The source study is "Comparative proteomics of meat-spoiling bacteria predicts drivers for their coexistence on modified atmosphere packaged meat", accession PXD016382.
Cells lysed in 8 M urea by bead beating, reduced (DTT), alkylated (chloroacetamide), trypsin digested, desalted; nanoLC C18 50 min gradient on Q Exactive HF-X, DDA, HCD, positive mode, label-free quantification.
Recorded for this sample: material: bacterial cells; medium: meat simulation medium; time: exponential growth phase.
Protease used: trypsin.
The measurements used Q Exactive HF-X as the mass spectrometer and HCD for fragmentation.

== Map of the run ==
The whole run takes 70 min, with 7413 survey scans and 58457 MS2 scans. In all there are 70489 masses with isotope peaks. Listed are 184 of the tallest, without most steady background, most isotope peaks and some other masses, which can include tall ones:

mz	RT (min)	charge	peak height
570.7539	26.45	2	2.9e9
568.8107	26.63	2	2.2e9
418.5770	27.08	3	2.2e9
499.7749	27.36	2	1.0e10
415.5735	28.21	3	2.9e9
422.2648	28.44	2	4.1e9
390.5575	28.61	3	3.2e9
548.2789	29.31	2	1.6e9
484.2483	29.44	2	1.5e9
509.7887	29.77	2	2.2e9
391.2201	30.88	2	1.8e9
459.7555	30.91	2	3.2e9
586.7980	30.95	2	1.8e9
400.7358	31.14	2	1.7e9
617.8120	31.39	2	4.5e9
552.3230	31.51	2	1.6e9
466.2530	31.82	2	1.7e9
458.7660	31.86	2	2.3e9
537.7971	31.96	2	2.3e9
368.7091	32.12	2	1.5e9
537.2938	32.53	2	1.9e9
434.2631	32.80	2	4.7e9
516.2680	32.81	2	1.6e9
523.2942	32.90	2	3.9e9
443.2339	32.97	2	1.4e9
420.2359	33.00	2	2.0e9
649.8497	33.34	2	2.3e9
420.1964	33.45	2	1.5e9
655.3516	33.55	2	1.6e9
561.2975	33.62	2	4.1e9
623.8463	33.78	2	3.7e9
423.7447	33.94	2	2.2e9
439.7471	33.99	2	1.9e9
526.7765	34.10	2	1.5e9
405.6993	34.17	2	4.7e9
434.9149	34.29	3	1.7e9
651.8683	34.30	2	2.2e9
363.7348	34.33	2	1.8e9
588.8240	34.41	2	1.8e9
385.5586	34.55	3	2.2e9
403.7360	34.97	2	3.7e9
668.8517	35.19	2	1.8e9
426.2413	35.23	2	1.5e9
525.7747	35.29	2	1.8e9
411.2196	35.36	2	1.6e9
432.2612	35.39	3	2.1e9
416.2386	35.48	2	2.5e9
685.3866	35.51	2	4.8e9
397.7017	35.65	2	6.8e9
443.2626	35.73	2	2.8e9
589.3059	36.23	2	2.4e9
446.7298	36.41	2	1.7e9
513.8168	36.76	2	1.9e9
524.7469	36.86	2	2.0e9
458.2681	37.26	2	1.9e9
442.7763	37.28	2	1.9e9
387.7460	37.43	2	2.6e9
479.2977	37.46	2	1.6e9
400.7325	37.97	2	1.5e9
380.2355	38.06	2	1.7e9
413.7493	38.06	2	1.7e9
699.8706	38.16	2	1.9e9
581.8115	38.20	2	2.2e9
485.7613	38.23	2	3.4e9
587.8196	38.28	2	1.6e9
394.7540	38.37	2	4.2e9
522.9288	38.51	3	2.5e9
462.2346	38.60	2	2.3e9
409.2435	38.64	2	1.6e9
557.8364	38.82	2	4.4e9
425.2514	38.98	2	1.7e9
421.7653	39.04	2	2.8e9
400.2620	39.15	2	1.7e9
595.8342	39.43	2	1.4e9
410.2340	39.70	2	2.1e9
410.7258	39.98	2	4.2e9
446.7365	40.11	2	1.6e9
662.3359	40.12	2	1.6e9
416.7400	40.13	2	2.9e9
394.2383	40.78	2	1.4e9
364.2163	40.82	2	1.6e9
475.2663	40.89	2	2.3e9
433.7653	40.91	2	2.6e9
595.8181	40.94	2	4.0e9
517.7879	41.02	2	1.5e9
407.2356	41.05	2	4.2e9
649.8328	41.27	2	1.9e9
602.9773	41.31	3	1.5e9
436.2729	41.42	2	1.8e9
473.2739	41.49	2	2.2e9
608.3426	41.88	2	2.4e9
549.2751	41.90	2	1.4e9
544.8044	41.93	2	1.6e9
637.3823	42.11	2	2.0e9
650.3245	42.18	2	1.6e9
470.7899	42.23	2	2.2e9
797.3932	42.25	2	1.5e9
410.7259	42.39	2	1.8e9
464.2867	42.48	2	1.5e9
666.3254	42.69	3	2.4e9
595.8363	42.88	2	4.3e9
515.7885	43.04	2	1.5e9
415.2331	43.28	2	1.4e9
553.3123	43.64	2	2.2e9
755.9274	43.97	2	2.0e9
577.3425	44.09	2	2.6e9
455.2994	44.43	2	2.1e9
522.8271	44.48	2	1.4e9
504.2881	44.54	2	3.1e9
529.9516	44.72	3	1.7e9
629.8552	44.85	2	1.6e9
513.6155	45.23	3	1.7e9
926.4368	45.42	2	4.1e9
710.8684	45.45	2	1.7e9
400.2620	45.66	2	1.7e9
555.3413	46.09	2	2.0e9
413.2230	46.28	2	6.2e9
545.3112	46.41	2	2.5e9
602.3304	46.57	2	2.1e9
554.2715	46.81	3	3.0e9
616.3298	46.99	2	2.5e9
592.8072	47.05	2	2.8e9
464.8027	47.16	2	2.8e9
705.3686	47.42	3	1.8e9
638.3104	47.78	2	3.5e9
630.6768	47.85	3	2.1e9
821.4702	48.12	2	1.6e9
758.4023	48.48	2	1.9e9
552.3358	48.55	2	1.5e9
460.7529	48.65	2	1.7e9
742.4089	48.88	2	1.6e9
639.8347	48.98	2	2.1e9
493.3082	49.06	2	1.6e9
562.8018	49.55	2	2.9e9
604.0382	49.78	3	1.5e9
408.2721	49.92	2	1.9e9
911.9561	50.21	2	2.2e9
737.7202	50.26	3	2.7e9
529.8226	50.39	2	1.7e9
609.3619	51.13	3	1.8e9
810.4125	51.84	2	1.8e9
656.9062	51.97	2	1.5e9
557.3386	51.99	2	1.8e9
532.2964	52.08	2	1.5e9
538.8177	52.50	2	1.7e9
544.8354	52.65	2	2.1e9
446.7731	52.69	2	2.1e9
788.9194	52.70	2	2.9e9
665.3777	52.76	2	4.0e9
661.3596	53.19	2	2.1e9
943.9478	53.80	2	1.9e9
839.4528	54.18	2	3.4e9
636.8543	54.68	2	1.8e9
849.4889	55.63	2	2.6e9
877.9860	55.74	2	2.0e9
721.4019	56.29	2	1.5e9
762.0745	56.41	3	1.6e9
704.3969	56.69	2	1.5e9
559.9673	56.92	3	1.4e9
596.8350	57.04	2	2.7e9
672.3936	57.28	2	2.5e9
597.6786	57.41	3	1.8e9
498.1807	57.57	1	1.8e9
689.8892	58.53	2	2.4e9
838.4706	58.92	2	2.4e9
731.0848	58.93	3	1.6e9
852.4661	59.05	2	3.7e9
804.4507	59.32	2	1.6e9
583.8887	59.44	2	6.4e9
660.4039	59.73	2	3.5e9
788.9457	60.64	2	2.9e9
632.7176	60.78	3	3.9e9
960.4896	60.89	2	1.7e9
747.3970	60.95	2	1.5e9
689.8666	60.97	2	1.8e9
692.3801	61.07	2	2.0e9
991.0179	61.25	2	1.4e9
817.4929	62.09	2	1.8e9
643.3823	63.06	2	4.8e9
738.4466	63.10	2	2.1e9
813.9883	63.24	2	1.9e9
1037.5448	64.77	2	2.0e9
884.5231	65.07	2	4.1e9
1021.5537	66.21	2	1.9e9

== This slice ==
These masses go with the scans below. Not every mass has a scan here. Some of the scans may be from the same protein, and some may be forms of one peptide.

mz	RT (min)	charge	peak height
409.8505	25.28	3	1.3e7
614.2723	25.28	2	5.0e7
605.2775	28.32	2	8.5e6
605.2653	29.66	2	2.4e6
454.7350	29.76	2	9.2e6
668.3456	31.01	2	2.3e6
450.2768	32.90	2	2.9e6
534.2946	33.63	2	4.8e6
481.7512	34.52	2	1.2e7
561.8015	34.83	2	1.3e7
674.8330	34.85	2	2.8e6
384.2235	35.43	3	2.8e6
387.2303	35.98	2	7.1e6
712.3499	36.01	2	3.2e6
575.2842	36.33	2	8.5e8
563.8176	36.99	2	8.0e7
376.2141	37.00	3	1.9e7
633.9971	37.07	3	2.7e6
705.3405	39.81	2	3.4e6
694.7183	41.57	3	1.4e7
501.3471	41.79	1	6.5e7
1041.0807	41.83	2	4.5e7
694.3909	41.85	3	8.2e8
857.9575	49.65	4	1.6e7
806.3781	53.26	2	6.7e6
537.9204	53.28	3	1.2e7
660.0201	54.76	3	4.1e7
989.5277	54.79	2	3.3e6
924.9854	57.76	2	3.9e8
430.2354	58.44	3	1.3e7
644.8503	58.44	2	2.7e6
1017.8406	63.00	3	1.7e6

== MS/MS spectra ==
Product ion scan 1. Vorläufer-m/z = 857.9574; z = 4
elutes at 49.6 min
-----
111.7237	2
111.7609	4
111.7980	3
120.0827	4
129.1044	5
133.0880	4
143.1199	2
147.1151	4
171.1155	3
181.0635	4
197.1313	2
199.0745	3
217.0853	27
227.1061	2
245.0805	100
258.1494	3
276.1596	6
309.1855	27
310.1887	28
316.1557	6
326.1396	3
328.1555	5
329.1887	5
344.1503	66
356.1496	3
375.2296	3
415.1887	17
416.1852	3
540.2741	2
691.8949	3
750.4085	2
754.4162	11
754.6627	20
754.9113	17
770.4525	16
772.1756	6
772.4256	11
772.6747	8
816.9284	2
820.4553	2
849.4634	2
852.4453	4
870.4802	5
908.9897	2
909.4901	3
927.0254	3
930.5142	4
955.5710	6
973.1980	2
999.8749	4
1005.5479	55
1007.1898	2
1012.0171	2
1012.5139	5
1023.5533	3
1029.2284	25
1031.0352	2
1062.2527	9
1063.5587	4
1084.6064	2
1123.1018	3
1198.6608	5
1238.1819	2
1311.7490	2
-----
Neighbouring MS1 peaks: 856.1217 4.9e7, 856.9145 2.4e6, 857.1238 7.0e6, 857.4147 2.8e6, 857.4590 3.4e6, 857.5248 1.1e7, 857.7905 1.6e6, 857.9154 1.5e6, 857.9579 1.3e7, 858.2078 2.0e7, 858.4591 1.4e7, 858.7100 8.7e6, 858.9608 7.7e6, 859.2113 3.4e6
Sequence: DEVAPEELAHEKEVLTQQALNEGKPANIVEK
Certainty: 99%
Protein: Elongation factor Ts (tsf, A0A1D2K631)
Annotation: y1-18 129.1044, int VA-28 143.1199, y1 147.1151, int VA 171.1155, a2 217.0853, int PE 227.1061, b2 245.0805, y2-18 258.1494, y2 276.1596, a3 316.1557, b3-18 326.1396, b3 344.1503, int PEE 356.1496, y3 375.2296, b4 415.1887, int PEELA 540.2741, y13^2+ 691.8949, y7 770.4525, y28^4+ 772.1756, y28^4+ isotope 772.4256, y28^4+ 2nd isotope 772.6747, y23^3+ 849.4634, y16^2+ 870.4802, y17^2+ 927.0254, y9 955.5710, y26^3+ 973.1980, y27^3+ 1005.5479, y28^3+ 1029.2284, y29^3+ 1062.2527, y10 1084.6064, y11 1198.6608, y22^2+ 1238.1819, y12 1311.7490

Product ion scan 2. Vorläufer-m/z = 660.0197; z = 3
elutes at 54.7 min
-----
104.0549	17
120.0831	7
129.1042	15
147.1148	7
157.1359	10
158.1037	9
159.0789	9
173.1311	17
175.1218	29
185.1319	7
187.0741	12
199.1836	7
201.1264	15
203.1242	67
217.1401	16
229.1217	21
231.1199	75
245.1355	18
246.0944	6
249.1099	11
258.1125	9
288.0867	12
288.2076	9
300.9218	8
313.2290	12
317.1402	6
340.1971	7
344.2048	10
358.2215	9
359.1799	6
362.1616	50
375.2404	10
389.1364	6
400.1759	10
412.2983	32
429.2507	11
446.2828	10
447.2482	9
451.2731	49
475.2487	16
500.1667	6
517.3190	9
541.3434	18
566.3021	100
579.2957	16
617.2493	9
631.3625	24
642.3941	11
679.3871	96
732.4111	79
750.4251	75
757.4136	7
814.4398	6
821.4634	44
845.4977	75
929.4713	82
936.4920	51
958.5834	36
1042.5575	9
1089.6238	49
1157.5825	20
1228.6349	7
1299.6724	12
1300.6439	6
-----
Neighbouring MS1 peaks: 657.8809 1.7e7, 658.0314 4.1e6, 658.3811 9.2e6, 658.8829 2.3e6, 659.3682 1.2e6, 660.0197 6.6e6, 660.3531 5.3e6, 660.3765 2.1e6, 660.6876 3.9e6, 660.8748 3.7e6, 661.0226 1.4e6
Sequence: KALVETN(+0.98)GDIDAAIDYLR
Certainty: 98%
Protein: Elongation factor Ts (tsf, A0A1D2K631)
Annotation: int AL-28 157.1359, int DA-28 159.0789, y1 175.1218, int AL 185.1319, int DA 187.0741, int VE-28 201.1264, int VE 229.1217, int DAA 258.1125, int N(+0.98)GD 288.0867, y2 288.2076, b3 313.2290, y5^2+ 340.1971, int TN(+0.98)GD 389.1364, b4 412.2983, y3 451.2731, b5 541.3434, y4 566.3021, b11^2+ 579.2957, b6 642.3941, y5 679.3871, y6-18 732.4111, y6 750.4251, b7 757.4136, b8 814.4398, y7 821.4634, b9 929.4713, y8 936.4920, b10 1042.5575, b11 1157.5825, b12 1228.6349, b13 1299.6724

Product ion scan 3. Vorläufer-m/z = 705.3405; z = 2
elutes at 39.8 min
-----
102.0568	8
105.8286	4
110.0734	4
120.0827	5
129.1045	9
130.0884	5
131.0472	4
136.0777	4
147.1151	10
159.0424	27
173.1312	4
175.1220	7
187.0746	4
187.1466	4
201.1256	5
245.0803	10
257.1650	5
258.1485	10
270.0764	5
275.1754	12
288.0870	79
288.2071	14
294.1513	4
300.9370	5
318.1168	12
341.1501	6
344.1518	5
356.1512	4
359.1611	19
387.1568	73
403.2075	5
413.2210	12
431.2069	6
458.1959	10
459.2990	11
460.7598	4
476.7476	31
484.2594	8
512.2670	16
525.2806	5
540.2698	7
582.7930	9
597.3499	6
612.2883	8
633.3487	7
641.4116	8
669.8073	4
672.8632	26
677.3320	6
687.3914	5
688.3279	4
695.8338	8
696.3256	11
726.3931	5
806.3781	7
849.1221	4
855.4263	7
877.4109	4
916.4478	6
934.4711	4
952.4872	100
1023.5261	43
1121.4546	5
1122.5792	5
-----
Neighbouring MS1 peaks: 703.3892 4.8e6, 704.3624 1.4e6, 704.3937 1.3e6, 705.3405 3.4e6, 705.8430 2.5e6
Sequence: (+43.01)-DEVAPEELAHEK
Certainty: 90%
Protein: Elongation factor Ts (tsf, A0A1D2K631)
Annotation: Imm-E 102.0568, Imm-H 110.0734, y1-18 129.1045, y1-17 130.0884, a1 131.0472, y1 147.1151, b1 159.0424, y2-18 258.1485, b2-18 270.0764, b2 288.0870, int PEE 356.1512, a3 359.1611, b3 387.1568, y3 413.2210, b4 458.1959, y8^2+ 476.7476, y4 484.2594, y9^2+ 512.2670, y5 597.3499, int PEELAH 677.3320, y6 726.3931, y7 855.4263, y8-18 934.4711, y8 952.4872, y9 1023.5261

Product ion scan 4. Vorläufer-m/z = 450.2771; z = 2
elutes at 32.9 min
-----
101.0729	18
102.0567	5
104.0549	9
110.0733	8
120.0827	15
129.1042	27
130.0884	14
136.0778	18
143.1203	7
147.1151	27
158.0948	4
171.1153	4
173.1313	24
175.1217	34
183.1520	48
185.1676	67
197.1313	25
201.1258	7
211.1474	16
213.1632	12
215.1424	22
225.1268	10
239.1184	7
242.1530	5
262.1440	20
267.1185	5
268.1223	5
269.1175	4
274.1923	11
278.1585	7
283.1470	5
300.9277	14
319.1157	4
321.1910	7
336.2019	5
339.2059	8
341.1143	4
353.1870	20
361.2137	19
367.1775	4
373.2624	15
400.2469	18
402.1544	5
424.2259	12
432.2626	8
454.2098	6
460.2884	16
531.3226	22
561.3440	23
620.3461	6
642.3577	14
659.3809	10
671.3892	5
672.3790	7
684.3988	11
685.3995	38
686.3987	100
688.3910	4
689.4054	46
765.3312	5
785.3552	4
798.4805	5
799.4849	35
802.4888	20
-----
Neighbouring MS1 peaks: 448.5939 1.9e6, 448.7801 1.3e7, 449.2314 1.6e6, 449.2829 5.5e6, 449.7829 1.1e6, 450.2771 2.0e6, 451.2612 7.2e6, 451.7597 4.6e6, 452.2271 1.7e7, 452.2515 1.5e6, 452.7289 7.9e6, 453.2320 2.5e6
Sequence: PLQTTIAR
Certainty: 99%
Protein: Segregation and condensation protein A (scpA, A0A1D2KAI0)
Annotation: Imm-Q 101.0729, y1-17 158.0948, y1 175.1217, a2 183.1520, b2 211.1474, y6-18^2+ 336.2019, b3 339.2059, y5 561.3440, y6-18 671.3892, y6-17 672.3790, y6 689.4054, y7 802.4888

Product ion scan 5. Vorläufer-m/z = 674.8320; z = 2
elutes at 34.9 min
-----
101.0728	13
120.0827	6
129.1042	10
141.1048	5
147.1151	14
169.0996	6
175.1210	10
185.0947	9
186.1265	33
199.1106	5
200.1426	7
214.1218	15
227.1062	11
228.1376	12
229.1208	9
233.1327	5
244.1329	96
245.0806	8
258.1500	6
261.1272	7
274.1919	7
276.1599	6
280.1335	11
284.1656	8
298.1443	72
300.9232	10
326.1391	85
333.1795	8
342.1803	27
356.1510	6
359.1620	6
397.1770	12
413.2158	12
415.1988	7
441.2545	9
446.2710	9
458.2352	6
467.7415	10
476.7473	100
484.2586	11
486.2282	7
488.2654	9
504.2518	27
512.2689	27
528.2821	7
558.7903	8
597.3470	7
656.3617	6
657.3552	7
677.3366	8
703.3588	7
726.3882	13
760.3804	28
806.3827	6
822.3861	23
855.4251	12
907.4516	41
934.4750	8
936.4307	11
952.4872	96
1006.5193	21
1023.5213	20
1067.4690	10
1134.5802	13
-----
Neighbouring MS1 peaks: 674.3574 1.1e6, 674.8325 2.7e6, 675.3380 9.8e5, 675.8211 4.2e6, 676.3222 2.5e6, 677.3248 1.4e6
Sequence: D(-18.01)EVAPEELAHEK
Certainty: 50%
Alternatives: DE(-18.01)VAPEELAHEK (confidence 25%)
Too few site-determining ions to place the modification firmly.
Protein: Elongation factor Ts (tsf, A0A1D2K631), if the peptide is right
Annotation (first sequence): y1-18 129.1042, int AP-28 141.1048, y1 147.1151, int AP 169.0996, int PE-28 199.1106, int PE 227.1062, int EV 229.1208, y2-18 258.1500, y2 276.1599, a3 298.1443, b3 326.1391, int PEE 356.1510, b4 397.1770, y3 413.2158, y8-18^2+ 467.7415, y8^2+ 476.7473, y4 484.2586, y9^2+ 512.2689, y5 597.3470, int PEELAH 677.3366, y6 726.3882, y7 855.4251, y8-18 934.4750, y8 952.4872, y9 1023.5213

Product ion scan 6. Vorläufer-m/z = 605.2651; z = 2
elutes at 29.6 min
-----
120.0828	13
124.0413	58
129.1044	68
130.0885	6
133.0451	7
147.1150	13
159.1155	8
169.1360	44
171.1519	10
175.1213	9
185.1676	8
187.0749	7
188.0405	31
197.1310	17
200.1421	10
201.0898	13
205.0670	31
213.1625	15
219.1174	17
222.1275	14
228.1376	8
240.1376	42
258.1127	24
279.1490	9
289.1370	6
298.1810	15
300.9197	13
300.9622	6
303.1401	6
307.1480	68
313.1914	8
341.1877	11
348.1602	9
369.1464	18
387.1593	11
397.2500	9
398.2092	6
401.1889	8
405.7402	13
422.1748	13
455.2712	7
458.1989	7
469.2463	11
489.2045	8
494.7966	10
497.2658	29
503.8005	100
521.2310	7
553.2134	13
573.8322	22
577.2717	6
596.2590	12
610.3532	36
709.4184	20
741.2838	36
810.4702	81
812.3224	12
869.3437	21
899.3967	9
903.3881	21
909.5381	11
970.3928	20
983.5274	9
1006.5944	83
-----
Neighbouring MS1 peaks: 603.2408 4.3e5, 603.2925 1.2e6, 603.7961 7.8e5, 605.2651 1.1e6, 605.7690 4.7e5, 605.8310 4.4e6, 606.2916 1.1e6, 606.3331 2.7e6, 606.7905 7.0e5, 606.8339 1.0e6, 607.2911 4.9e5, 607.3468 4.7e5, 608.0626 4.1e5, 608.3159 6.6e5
Sequence: (-18.01)-EKTGAGMMDC(+57.02)K
Certainty: 65%
Protein: Elongation factor Ts (tsf, A0A1D2K631), if the peptide is right
Annotation: y1-18 129.1044, y1-17 130.0885, Imm-C(cam) 133.0451, y1 147.1150, b2-18 222.1275, b2 240.1376, y2-18 289.1370, y2 307.1480, a3 313.1914, b3 341.1877, b4 398.2092, y3 422.1748, b5 469.2463, y4 553.2134, p-18^2+ 596.2590, y6 741.2838, y7 812.3224, y8 869.3437, b9 903.3881, y9 970.3928

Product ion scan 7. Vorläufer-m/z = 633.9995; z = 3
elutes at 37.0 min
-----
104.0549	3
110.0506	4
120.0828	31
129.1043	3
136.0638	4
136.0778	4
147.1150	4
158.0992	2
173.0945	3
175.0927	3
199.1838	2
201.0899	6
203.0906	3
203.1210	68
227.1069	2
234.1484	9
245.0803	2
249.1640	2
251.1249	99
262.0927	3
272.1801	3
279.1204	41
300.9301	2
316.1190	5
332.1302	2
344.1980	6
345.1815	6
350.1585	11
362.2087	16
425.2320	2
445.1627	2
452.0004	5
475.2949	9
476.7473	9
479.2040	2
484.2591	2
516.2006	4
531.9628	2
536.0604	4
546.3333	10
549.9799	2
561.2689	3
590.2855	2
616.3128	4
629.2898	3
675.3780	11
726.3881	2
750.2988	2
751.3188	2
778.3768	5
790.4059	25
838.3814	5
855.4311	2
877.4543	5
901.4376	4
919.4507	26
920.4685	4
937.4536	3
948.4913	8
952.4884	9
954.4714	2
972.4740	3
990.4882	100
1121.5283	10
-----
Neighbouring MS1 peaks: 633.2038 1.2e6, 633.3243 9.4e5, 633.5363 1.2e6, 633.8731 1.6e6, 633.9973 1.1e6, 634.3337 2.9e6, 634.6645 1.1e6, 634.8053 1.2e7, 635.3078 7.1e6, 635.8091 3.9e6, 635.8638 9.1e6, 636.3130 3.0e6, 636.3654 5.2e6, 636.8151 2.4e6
Against scan 3, this peptide measures about 490.31 Da heavier. Recurring here: that scan's y1, y4, y6, y7, y8 and y8^2+. Shifted by that mass: that scan's b3 to 877.4543 (b7 here), b4 to 948.4913 (b8 here).
Sequence: YITRDEVAPEELAHEK
Certainty: 90%
Protein: Elongation factor Ts (tsf, A0A1D2K631)
Annotation: y1-18 129.1043, Imm-Y 136.0778, y1 147.1150, a2 249.1640, y8^2+ 476.7473, y4 484.2591, y6 726.3881, b6 778.3768, y7 855.4311, b7 877.4543, b8 948.4913, y8 952.4884

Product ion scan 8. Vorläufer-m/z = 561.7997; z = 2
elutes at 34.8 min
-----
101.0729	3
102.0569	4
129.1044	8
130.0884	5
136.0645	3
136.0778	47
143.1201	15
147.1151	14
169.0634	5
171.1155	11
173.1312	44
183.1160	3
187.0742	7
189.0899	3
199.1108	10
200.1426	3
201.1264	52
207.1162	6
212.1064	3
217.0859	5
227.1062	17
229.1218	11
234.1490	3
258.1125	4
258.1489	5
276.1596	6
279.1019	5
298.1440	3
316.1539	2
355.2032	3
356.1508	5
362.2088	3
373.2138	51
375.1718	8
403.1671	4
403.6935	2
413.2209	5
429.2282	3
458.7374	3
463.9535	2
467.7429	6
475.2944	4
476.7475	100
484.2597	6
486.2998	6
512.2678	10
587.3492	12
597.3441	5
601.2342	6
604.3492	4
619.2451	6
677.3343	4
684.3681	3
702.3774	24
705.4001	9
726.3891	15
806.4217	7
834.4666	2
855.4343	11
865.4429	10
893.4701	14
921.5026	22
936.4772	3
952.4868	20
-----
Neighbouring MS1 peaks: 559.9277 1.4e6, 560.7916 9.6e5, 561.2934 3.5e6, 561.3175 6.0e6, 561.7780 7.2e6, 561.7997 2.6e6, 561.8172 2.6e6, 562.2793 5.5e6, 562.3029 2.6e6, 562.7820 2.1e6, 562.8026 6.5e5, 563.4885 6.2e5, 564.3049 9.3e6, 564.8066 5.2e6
Compared with scan 7, the neutral mass is about 777.39 Da lighter. Recurring here: that scan's y1, y4, y6, y7, y8 and y8^2+.
Sequence: VAPEELAHEK
Certainty: 99%
Protein: Elongation factor Ts (tsf, A0A1D2K631)
Annotation: Imm-E 102.0569, y1-18 129.1044, y1-17 130.0884, a2 143.1201, y1 147.1151, b2 171.1155, y2-18 258.1489, y2 276.1596, int APE 298.1440, int PEE 356.1508, y3 413.2209, y8-18^2+ 467.7429, y8^2+ 476.7475, y4 484.2597, y9^2+ 512.2678, y5 597.3441, int PEELAH 677.3343, y6 726.3891, y7 855.4343, y8 952.4868

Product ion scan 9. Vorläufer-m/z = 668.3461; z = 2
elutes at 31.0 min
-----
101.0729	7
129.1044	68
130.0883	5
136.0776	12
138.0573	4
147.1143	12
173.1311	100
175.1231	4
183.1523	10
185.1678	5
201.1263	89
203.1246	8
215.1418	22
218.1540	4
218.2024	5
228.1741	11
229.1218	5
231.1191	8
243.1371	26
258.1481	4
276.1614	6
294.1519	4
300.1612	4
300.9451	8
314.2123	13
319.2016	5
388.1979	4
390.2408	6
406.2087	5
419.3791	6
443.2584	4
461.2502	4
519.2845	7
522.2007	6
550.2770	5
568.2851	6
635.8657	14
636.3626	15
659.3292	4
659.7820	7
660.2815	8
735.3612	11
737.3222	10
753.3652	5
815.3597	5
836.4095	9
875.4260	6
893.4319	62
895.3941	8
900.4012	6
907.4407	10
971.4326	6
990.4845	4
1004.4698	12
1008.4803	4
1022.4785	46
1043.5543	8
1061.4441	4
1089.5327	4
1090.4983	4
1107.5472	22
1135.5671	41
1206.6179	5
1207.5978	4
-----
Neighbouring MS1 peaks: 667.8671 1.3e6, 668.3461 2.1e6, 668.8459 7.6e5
Sequence: TVIEGTTDEATAK
Certainty: 99%
Protein: Elongation factor Ts (tsf, A0A1D2K631)
Annotation: y1-18 129.1044, y1-17 130.0883, y1 147.1143, a2 173.1311, b2 201.1263, int IE-28 215.1418, y2 218.1540, int IE 243.1371, int IEG 300.1612, b3 314.2123, y3 319.2016, y4 390.2408, b4 443.2584, y5 519.2845, y11^2+ 568.2851, y7 735.3612, y8 836.4095, y9-18 875.4260, y9 893.4319, y10-18 1004.4698, y10 1022.4785, y11 1135.5671

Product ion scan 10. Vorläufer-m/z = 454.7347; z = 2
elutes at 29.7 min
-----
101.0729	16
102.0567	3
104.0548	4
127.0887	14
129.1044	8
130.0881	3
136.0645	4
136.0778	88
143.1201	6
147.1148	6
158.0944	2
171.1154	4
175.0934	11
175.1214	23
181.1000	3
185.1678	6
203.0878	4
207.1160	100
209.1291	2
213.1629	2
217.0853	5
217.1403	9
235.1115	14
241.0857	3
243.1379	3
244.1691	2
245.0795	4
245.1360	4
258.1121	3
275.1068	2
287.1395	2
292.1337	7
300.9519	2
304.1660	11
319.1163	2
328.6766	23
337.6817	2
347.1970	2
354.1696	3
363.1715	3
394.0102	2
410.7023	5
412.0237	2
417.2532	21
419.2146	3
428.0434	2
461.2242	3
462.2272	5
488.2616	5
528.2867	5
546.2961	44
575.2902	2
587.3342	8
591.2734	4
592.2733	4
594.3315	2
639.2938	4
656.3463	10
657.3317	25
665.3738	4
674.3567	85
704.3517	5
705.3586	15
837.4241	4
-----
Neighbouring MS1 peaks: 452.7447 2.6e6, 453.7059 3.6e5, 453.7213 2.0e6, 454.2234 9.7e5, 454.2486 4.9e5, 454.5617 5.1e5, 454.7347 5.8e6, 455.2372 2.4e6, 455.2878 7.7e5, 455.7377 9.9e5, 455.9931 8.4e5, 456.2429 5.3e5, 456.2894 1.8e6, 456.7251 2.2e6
Sequence: AYQELER
Certainty: 99%
Protein: GntR family transcriptional regulator (ytrA, A0A1D2K9I9)
Annotation: Imm-Q 101.0729, Imm-E 102.0567, Imm-Y 136.0778, y1-17 158.0944, y1 175.1214, a2 207.1160, b2 235.1115, int EL 243.1379, int QE 258.1121, y2-17 287.1395, int YQ 292.1337, y2 304.1660, y5-18^2+ 328.6766, y5^2+ 337.6817, b3 363.1715, y6-17^2+ 410.7023, y3 417.2532, y6^2+ 419.2146, y4-18 528.2867, y4 546.2961, y5-18 656.3463, y5-17 657.3317, y5 674.3567, y6 837.4241
Probable co-eluting peptide: AMIEDAEK (2+), giving y1 147.1148, b2 203.0878, y3 347.1970, y4 462.2272, y5 591.2734, y6 704.3517

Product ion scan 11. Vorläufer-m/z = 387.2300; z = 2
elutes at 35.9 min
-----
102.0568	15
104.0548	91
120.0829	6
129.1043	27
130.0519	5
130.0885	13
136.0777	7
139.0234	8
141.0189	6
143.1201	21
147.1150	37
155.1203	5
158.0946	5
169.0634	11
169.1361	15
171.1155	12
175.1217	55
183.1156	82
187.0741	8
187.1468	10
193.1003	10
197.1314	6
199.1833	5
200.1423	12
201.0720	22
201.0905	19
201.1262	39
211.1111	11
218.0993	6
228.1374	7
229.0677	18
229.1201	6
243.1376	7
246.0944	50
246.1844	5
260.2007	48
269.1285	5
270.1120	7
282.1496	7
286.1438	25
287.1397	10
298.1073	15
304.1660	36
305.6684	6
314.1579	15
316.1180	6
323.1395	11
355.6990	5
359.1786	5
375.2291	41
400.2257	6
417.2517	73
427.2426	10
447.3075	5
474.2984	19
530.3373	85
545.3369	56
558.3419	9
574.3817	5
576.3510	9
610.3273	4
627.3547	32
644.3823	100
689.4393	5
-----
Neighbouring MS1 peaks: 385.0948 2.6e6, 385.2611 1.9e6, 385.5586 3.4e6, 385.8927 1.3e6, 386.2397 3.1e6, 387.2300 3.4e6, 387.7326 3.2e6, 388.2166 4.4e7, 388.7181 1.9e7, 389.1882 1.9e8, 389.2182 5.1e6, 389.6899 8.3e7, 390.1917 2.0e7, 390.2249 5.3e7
Sequence: EVAVDLK
Certainty: 99%
Protein: Segregation and condensation protein A (scpA, A0A1D2KAI0)
Annotation: a1 102.0568, y1-18 129.1043, y1-17 130.0885, y1 147.1150, a2 201.1262, b2-18 211.1111, b2 229.1201, y2 260.2007, b3-18 282.1496, int AVD 286.1438, y3 375.2291, y4 474.2984, y5 545.3369

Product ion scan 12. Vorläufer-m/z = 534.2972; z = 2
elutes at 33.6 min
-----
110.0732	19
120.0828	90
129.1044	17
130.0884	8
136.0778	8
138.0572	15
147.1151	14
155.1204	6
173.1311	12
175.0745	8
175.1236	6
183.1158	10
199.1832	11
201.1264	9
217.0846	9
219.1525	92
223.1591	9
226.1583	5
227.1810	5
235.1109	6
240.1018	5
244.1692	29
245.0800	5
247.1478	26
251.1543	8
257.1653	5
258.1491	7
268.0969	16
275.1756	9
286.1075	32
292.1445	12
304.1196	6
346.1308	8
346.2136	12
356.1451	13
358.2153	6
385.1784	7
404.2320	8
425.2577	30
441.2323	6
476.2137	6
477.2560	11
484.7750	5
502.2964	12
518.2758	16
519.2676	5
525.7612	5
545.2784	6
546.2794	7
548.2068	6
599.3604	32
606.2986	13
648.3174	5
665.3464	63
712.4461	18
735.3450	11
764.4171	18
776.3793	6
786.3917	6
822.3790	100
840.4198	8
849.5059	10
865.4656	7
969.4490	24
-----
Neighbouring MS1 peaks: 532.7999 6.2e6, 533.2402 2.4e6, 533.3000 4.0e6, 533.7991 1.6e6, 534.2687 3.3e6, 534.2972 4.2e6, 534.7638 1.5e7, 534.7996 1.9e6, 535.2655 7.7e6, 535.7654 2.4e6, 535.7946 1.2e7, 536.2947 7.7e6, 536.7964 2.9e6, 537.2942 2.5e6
Sequence: AM(+15.99)HIAAVNPK
Certainty: 99%
Protein: Elongation factor Ts (tsf, A0A1D2K631)
Annotation: Imm-H 110.0732, y1-18 129.1044, y1-17 130.0884, y1 147.1151, y2-18 226.1583, y2 244.1692, b3-64 292.1445, b3 356.1451, y3 358.2153, y8^2+ 425.2577, p-64^2+ 502.2964, y6 599.3604, y7 712.4461, y8 849.5059

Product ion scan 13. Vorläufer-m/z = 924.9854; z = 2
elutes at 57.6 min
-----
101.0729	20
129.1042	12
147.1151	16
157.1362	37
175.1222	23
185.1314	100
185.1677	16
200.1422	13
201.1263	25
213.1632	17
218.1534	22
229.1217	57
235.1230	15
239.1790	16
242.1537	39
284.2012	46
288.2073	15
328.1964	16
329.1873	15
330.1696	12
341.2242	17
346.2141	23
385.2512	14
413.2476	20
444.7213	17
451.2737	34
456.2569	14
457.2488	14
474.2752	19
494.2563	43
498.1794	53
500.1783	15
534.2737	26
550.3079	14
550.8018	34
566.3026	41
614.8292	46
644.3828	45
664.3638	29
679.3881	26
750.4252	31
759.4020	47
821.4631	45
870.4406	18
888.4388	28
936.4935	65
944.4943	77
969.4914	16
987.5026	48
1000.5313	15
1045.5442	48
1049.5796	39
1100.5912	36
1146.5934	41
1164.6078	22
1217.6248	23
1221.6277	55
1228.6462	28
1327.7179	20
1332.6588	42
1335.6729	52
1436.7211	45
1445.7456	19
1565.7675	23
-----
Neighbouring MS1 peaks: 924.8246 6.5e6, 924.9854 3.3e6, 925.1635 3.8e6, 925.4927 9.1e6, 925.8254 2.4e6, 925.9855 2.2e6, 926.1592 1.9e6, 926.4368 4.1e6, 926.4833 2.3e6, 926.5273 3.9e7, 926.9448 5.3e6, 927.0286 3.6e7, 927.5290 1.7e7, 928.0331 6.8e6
Relative to scan 2, the neutral mass is about 129.08 Da lighter. Recurring here: scan 2's y1, y2, y3, y4, y5, y6, y7 and y8.
Sequence: ALVETNGDIDAAIDYLR
Certainty: 99%
Protein: Elongation factor Ts (tsf, A0A1D2K631)
Annotation: a2 157.1362, y1 175.1222, b2 185.1314, b3 284.2012, y2 288.2073, int VET 330.1696, a4 385.2512, b4 413.2476, y3 451.2737, y4 566.3026, y5 679.3881, y6 750.4252, y7 821.4631, y8 936.4935, y9 1049.5796, y10-18 1146.5934, y10 1164.6078, y11 1221.6277, y12 1335.6729, y13 1436.7211, y14 1565.7675

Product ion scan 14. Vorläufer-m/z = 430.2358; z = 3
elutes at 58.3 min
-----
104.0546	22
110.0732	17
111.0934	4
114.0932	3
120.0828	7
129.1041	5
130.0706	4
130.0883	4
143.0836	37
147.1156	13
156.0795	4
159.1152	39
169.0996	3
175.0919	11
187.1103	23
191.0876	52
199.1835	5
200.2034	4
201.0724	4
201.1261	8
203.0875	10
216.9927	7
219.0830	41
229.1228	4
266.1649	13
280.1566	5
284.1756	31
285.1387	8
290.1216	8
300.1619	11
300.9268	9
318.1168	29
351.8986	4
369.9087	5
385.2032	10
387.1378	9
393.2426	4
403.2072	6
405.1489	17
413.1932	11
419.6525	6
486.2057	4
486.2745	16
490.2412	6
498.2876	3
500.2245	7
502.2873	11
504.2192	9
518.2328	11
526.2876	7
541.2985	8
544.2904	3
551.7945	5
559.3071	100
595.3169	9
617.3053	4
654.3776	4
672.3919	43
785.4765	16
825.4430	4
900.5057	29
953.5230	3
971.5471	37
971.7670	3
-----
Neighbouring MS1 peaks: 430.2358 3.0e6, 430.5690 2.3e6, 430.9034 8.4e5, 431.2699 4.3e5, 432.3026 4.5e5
Sequence: VSMADLLGAFHK
Certainty: 99%
Protein: Segregation and condensation protein A (scpA, A0A1D2KAI0)
Annotation: Imm-M 104.0546, Imm-H 110.0732, Imm-F 120.0828, y1-18 129.1041, y1-17 130.0883, y1 147.1156, a2 159.1152, b2-18 169.0996, int MA-28 175.0919, b2 187.1103, int SM-28 191.0876, int SM-18 201.0724, int DL-28 201.1261, int MA 203.0875, int SM 219.0830, int DL 229.1228, y2-18 266.1649, y5^2+ 280.1566, y2 284.1756, int FH 285.1387, int SMA 290.1216, int ADL 300.1619, int MAD 318.1168, y7^2+ 393.2426, int SMAD 405.1489, b5-18 486.2057, y9^2+ 486.2745, y4 502.2873, b5 504.2192, y10^2+ 551.7945, y5 559.3071, y11^2+ 595.3169, b6 617.3053, y6 672.3919, y7 785.4765, y8 900.5057, y9 971.5471

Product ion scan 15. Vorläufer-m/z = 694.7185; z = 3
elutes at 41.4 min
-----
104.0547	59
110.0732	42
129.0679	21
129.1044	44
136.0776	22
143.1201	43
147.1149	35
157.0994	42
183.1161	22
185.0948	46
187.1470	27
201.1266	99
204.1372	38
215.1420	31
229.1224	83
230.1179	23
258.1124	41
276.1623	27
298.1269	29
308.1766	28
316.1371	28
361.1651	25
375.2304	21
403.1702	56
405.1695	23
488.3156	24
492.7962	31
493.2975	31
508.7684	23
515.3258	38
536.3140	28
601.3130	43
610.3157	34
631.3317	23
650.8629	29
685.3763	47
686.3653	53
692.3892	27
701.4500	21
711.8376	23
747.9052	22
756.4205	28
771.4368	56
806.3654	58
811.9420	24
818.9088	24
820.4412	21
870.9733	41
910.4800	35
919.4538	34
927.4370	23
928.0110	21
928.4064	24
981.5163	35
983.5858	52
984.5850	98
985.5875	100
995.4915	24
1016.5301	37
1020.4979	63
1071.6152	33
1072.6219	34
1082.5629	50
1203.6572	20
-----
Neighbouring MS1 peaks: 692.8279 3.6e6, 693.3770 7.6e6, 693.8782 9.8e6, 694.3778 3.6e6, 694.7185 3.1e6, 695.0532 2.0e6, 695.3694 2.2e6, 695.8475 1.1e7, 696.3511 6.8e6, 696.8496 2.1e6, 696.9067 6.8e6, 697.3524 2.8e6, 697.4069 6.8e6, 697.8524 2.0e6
Against scan 1, the neutral mass is about 1346.67 Da lighter. Recurring here: that scan's y1, y2 and y3.
Sequence: EVLTQQALNEGKPAN(+0.98)IVEK
Certainty: 95%
Protein: Elongation factor Ts (tsf, A0A1D2K631)
Annotation: y1-18 129.1044, y1 147.1149, a2 201.1266, b2 229.1224, y2 276.1623, y3 375.2304, y4 488.3156, y13^2+ 692.3892, y14-17^2+ 747.9052, y14^2+ 756.4205, y7 771.4368, y15-17^2+ 811.9420, y15^2+ 820.4412, y16^2+ 870.9733

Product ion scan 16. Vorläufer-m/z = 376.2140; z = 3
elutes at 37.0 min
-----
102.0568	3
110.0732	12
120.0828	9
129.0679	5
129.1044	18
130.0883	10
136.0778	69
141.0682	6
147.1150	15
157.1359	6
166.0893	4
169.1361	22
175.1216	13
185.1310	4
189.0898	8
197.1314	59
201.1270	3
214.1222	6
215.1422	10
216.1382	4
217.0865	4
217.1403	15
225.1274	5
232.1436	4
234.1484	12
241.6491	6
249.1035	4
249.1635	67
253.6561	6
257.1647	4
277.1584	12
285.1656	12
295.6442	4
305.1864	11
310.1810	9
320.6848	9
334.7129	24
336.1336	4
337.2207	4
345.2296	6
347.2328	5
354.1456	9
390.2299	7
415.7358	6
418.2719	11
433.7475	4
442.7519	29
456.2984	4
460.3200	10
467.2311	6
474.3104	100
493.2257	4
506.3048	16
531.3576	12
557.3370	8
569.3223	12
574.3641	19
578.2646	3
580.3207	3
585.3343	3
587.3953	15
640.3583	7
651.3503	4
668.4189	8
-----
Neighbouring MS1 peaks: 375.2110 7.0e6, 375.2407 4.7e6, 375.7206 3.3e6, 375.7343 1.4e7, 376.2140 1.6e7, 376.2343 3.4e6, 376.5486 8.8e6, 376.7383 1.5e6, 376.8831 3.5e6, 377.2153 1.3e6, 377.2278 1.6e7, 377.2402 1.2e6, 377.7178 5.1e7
Sequence: ELSEHLLASK
Certainty: 99%
Protein: Elongation factor Ts (tsf, A0A1D2K631)
Annotation: a1 102.0568, Imm-H 110.0732, y1-18 129.1044, y1-17 130.0883, y1 147.1150, y4-17^2+ 201.1270, a2 215.1422, y2-18 216.1382, b2-18 225.1274, y2 234.1484, y3 305.1864, y6^2+ 334.7129, int SEH-18 336.1336, int SEH 354.1456, y7-18^2+ 390.2299, y4 418.2719, y8-18^2+ 433.7475, y8^2+ 442.7519, int LSEH 467.2311, y5 531.3576, b5-18 578.2646, y6 668.4189

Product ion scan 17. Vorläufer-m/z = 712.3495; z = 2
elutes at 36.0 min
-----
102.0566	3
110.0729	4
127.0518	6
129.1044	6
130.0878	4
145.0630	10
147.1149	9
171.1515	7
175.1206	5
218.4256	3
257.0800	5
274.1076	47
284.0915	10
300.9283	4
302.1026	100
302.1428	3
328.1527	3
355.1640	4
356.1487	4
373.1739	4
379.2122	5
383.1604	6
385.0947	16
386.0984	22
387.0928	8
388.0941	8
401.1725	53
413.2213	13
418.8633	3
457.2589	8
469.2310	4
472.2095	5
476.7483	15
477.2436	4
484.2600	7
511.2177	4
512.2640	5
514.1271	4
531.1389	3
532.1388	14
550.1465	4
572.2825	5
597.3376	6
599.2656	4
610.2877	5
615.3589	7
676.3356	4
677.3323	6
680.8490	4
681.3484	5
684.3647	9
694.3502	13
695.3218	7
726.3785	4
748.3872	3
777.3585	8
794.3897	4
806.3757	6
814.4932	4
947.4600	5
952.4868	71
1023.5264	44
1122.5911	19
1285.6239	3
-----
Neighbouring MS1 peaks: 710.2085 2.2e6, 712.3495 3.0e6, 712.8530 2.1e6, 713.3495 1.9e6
Relative to scan 3, the neutral mass is about 14.02 Da heavier. The peaks in common include that scan's y3, y4, y5, y6, y8, y8^2+, y9 and y9^2+. Shifted by that mass: that scan's b2 to 302.1026, b3 to 401.1725, b4 to 472.2095.
Sequence: (+57.02)-DEVAPEELAHEK
Certainty: 75%
Protein: Elongation factor Ts (tsf, A0A1D2K631), if the peptide is right
Annotation: Imm-E 102.0566, Imm-H 110.0729, y1-18 129.1044, y1-17 130.0878, a1 145.0630, y1 147.1149, a2 274.1076, b2-18 284.0915, b2 302.1026, int PEE 356.1487, a3 373.1739, b3-18 383.1604, b3 401.1725, y3 413.2213, b4 472.2095, y8^2+ 476.7483, y4 484.2600, y9^2+ 512.2640, y5 597.3376, int PEELAH 677.3323, y6 726.3785, y8 952.4868, y9 1023.5264, y10 1122.5911

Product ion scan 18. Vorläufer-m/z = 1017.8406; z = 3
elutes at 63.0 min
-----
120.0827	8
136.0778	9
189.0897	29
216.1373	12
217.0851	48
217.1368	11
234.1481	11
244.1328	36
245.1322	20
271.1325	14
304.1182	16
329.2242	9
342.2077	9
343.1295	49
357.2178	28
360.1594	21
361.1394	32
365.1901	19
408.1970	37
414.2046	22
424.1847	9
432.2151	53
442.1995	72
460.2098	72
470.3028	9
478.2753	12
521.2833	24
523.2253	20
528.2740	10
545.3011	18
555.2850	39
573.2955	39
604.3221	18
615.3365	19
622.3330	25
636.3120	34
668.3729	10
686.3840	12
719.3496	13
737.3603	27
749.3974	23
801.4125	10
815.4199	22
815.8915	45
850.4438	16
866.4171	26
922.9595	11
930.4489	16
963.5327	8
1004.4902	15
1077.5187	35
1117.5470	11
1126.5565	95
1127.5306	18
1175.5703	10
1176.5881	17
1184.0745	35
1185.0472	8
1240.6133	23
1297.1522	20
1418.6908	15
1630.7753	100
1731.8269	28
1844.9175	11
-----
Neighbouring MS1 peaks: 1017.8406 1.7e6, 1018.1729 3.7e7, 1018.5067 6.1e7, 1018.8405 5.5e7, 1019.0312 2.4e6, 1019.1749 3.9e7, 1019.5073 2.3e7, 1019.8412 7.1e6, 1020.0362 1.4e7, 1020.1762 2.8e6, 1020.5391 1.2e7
Sequence: unassigned

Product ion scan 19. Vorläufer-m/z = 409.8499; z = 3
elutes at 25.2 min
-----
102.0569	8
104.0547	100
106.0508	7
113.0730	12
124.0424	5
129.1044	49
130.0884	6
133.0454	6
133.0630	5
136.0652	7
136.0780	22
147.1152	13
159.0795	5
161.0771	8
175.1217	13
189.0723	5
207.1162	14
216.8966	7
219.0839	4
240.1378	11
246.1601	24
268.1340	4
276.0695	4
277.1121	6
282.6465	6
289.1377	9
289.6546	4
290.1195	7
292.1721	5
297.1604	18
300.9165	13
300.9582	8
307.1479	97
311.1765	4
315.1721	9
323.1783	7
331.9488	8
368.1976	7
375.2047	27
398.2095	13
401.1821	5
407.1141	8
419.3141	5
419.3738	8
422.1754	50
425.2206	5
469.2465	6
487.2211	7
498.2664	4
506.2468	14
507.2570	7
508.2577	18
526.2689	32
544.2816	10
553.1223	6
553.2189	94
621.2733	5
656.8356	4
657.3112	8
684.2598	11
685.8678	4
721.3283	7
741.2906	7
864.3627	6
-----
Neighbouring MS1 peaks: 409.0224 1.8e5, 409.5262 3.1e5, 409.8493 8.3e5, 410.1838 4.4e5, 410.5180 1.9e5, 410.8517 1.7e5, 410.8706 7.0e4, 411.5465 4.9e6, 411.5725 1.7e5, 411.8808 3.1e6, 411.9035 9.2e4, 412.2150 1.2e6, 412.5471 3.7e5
Sequence: EKTGAGMMDC(+57.02)K
Certainty: 98%
Protein: Elongation factor Ts (tsf, A0A1D2K631)
Annotation: a1 102.0569, Imm-M 104.0547, y1-18 129.1044, y1-17 130.0884, Imm-C(cam) 133.0454, y1 147.1152, int TG 159.0795, int GM-28 161.0771, int GM 189.0723, b2-18 240.1378, int DC(+57.02) 276.0695, y4^2+ 277.1121, y2-18 289.1377, y2-17 290.1195, y2 307.1479, b4-18 398.2095, int MDC(+57.02) 407.1141, y3 422.1754, b5-18 469.2465, b6-18 526.2689, b6 544.2816, y4 553.2189, b7-18 657.3112, y5 684.2598, y6 741.2906

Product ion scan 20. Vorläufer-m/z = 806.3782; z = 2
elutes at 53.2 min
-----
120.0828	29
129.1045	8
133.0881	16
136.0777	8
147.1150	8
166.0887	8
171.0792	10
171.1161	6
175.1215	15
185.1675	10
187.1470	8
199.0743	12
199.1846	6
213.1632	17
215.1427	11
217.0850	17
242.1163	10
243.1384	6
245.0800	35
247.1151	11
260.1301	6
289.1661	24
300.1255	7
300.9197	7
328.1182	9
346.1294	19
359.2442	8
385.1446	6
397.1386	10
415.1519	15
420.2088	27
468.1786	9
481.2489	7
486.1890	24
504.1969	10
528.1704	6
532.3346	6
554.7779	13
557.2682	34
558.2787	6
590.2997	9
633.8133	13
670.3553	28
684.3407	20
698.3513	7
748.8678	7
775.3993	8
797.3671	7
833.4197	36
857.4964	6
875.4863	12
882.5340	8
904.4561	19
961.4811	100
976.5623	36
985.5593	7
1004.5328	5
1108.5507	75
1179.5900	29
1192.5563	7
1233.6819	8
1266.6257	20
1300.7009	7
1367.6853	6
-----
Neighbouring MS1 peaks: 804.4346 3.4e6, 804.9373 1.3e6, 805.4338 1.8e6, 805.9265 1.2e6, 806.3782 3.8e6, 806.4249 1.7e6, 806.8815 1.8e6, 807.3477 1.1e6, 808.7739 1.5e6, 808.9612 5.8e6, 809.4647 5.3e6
Sequence: N(+0.98)ETSAFGAYLHMGGR
Certainty: 99%
Protein: Elongation factor Ts (tsf, A0A1D2K631)
Annotation: Imm-F 120.0828, Imm-Y 136.0777, y1 175.1215, a2 217.0850, int TSA-18 242.1163, b2 245.0800, int TSA 260.1301, y3 289.1661, b3-18 328.1182, b3 346.1294, b4-18 415.1519, y4 420.2088, y9^2+ 481.2489, b5-18 486.1890, b5 504.1969, y10^2+ 554.7779, y5 557.2682, y11^2+ 590.2997, y12^2+ 633.8133, y6 670.3553, y13^2+ 684.3407, y14^2+ 748.8678, p-18^2+ 797.3671, y7 833.4197, y8 904.4561, y9 961.4811, y10 1108.5507, y11 1179.5900, y12 1266.6257

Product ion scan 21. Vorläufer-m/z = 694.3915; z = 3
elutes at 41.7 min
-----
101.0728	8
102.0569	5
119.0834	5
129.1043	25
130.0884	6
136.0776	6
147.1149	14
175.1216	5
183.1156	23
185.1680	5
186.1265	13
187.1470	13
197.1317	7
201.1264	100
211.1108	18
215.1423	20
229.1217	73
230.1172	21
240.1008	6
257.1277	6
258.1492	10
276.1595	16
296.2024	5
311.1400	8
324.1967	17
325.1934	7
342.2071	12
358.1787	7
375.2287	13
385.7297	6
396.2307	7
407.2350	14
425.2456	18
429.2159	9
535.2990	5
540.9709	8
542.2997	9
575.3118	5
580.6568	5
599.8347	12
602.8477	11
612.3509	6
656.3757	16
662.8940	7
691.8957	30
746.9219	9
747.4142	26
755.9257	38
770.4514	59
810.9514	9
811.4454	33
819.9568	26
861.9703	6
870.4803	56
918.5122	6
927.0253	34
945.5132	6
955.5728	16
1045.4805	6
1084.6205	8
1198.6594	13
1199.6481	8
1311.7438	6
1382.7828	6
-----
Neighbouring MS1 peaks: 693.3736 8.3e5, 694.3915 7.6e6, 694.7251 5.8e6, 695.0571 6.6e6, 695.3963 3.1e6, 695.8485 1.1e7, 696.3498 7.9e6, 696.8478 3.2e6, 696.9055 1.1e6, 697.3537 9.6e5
Compared with scan 15, this peptide measures about 0.98 Da lighter. Recurring here: scan 15's b2, y1, y2 and y3. Moved by the same mass, divided by the ion's charge: scan 15's y7 to 770.4514, y13^2+ to 691.8957, y14^2+ to 755.9257, y15^2+ to 819.9568, y16^2+ to 870.4803.
Sequence: EVLTQQALNEGKPANIVEK
Certainty: 99%
Protein: Elongation factor Ts (tsf, A0A1D2K631)
Annotation: Imm-Q 101.0728, a1 102.0569, y1-18 129.1043, y1-17 130.0884, y1 147.1149, int GK 186.1265, int LT-28 187.1470, int LT-18 197.1317, a2 201.1264, b2-18 211.1108, int LT 215.1423, b2 229.1217, int TQ 230.1172, int QQ 257.1277, y2-18 258.1492, y2 276.1595, b3-18 324.1967, b3 342.2071, int TQQ 358.1787, y3 375.2287, y7^2+ 385.7297, int PANI 396.2307, b4-18 425.2456, int TQQA 429.2159, y16^3+ 580.6568, y11^2+ 599.8347, y12^2+ 656.3757, y13^2+ 691.8957, y14-18^2+ 746.9219, y14-17^2+ 747.4142, y14^2+ 755.9257, y7 770.4514, y15-18^2+ 810.9514, y15-17^2+ 811.4454, y15^2+ 819.9568, y16-17^2+ 861.9703, y16^2+ 870.4803, y17-17^2+ 918.5122, y17^2+ 927.0253, y9 955.5728, y10 1084.6205, y11 1198.6594, y12 1311.7438, y13 1382.7828

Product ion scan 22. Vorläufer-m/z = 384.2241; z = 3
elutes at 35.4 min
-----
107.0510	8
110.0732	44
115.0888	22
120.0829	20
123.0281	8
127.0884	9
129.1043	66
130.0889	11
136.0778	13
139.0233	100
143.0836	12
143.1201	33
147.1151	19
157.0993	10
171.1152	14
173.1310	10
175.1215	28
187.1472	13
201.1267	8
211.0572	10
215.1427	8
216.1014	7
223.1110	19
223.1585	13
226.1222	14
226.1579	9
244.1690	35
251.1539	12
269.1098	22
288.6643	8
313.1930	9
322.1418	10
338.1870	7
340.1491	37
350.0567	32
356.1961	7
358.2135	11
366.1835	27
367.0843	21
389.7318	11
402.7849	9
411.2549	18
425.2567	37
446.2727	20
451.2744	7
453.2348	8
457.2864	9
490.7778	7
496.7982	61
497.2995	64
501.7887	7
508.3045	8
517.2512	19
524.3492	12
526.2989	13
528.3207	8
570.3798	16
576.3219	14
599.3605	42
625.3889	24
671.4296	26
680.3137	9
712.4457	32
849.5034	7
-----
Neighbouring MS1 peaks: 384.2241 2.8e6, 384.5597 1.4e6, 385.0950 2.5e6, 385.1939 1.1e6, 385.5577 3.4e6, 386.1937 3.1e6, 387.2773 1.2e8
Against scan 12, the neutral mass is about 83.07 Da heavier. Shared peaks include that scan's y1, y2, y3, y6, y7, y8 and y8^2+.
Sequence: VAMHIAAVNPK
Certainty: 99%
Protein: Elongation factor Ts (tsf, A0A1D2K631)
Annotation: Imm-H 110.0732, y1-18 129.1043, y1-17 130.0889, a2 143.1201, y1 147.1151, b2 171.1152, y2-18 226.1579, y2 244.1690, int AMH 340.1491, int AAVN 356.1961, y3 358.2135, y8^2+ 425.2567, int AMHI 453.2348, y4 457.2864, y9^2+ 490.7778, y10^2+ 526.2989, y5 528.3207, y6 599.3605, y7 712.4457, y8 849.5034

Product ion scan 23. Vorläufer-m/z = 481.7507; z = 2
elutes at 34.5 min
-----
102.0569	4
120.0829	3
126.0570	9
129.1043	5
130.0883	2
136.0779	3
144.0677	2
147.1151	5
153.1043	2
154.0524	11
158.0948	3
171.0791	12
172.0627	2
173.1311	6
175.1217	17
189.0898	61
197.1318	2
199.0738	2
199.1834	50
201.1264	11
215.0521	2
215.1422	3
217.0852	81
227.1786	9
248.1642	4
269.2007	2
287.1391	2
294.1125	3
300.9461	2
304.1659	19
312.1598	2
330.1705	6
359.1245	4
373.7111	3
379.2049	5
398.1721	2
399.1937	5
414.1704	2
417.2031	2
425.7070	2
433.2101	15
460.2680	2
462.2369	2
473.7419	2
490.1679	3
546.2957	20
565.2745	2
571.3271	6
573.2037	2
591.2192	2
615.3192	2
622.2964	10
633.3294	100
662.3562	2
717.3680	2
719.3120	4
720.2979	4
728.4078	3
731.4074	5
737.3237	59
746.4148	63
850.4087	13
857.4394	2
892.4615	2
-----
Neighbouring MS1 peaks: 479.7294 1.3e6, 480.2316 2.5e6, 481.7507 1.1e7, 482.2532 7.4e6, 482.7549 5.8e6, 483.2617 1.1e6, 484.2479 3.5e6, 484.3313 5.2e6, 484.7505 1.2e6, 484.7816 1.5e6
Sequence: SEISIEER
Certainty: 99%
Protein: Segregation and condensation protein A (scpA, A0A1D2KAI0)
Annotation: Imm-E 102.0569, y1-17 158.0948, int IS-28 173.1311, y1 175.1217, a2 189.0898, b2-18 199.0738, int IS 201.1264, b2 217.0852, y2-17 287.1391, y2 304.1659, b3-18 312.1598, b3 330.1705, y6^2+ 373.7111, b4-18 399.1937, b4 417.2031, y3 433.2101, y4 546.2957, y5-18 615.3192, y5 633.3294, y6-18 728.4078, y6 746.4148

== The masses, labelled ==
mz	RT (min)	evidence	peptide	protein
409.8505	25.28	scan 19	EKTGAGMMDC(+57.02)K	tsf
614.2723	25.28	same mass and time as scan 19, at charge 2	EKTGAGMMDC(+57.02)K	tsf
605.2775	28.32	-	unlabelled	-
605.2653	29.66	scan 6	(-18.01)-EKTGAGMMDC(+57.02)K (uncertain)	tsf, if the peptide is right
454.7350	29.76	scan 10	AYQELER	ytrA
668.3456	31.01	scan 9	TVIEGTTDEATAK	tsf
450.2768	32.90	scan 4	PLQTTIAR	scpA
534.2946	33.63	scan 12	AM(+15.99)HIAAVNPK	tsf
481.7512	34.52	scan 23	SEISIEER	scpA
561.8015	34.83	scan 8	VAPEELAHEK	tsf
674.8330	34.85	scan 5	D(-18.01)EVAPEELAHEK (only a guess)	tsf, if the peptide is right
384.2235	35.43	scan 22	VAMHIAAVNPK	tsf
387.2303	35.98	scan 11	EVAVDLK	scpA
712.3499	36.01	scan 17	(+57.02)-DEVAPEELAHEK (uncertain)	tsf, if the peptide is right
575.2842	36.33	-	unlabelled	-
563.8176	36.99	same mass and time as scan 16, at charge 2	ELSEHLLASK	tsf
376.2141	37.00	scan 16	ELSEHLLASK	tsf
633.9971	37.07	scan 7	YITRDEVAPEELAHEK	tsf
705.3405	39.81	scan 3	(+43.01)-DEVAPEELAHEK	tsf
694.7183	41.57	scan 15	EVLTQQALNEGKPAN(+0.98)IVEK	tsf
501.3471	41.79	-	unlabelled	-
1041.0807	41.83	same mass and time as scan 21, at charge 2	EVLTQQALNEGKPANIVEK	tsf
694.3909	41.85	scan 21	EVLTQQALNEGKPANIVEK	tsf
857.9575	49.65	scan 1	DEVAPEELAHEKEVLTQQALNEGKPANIVEK	tsf
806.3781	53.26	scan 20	N(+0.98)ETSAFGAYLHMGGR	tsf
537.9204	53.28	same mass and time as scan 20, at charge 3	N(+0.98)ETSAFGAYLHMGGR	tsf
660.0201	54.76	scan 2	KALVETN(+0.98)GDIDAAIDYLR	tsf
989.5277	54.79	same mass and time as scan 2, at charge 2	KALVETN(+0.98)GDIDAAIDYLR	tsf
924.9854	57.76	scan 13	ALVETNGDIDAAIDYLR	tsf
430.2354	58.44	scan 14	VSMADLLGAFHK	scpA
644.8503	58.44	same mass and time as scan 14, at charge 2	VSMADLLGAFHK	scpA
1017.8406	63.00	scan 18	unlabelled	-

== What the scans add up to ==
- Scans 1, 2, 3, 7, 8, 9, 12, 13, 15, 16, 19, 20, 21 and 22: 13 peptides of Elongation factor Ts (tsf, A0A1D2K631). These scans cover residues 14-42, 95-104, 148-162, 167-179 and 181-226 of its 294 residues. Scans 5, 6 and 17 may belong here too.
- Scans 4, 11, 14 and 23: 4 peptides of Segregation and condensation protein A (scpA, A0A1D2KAI0). These scans cover residues 110-116, 147-158 and 168-183 of its 247 residues.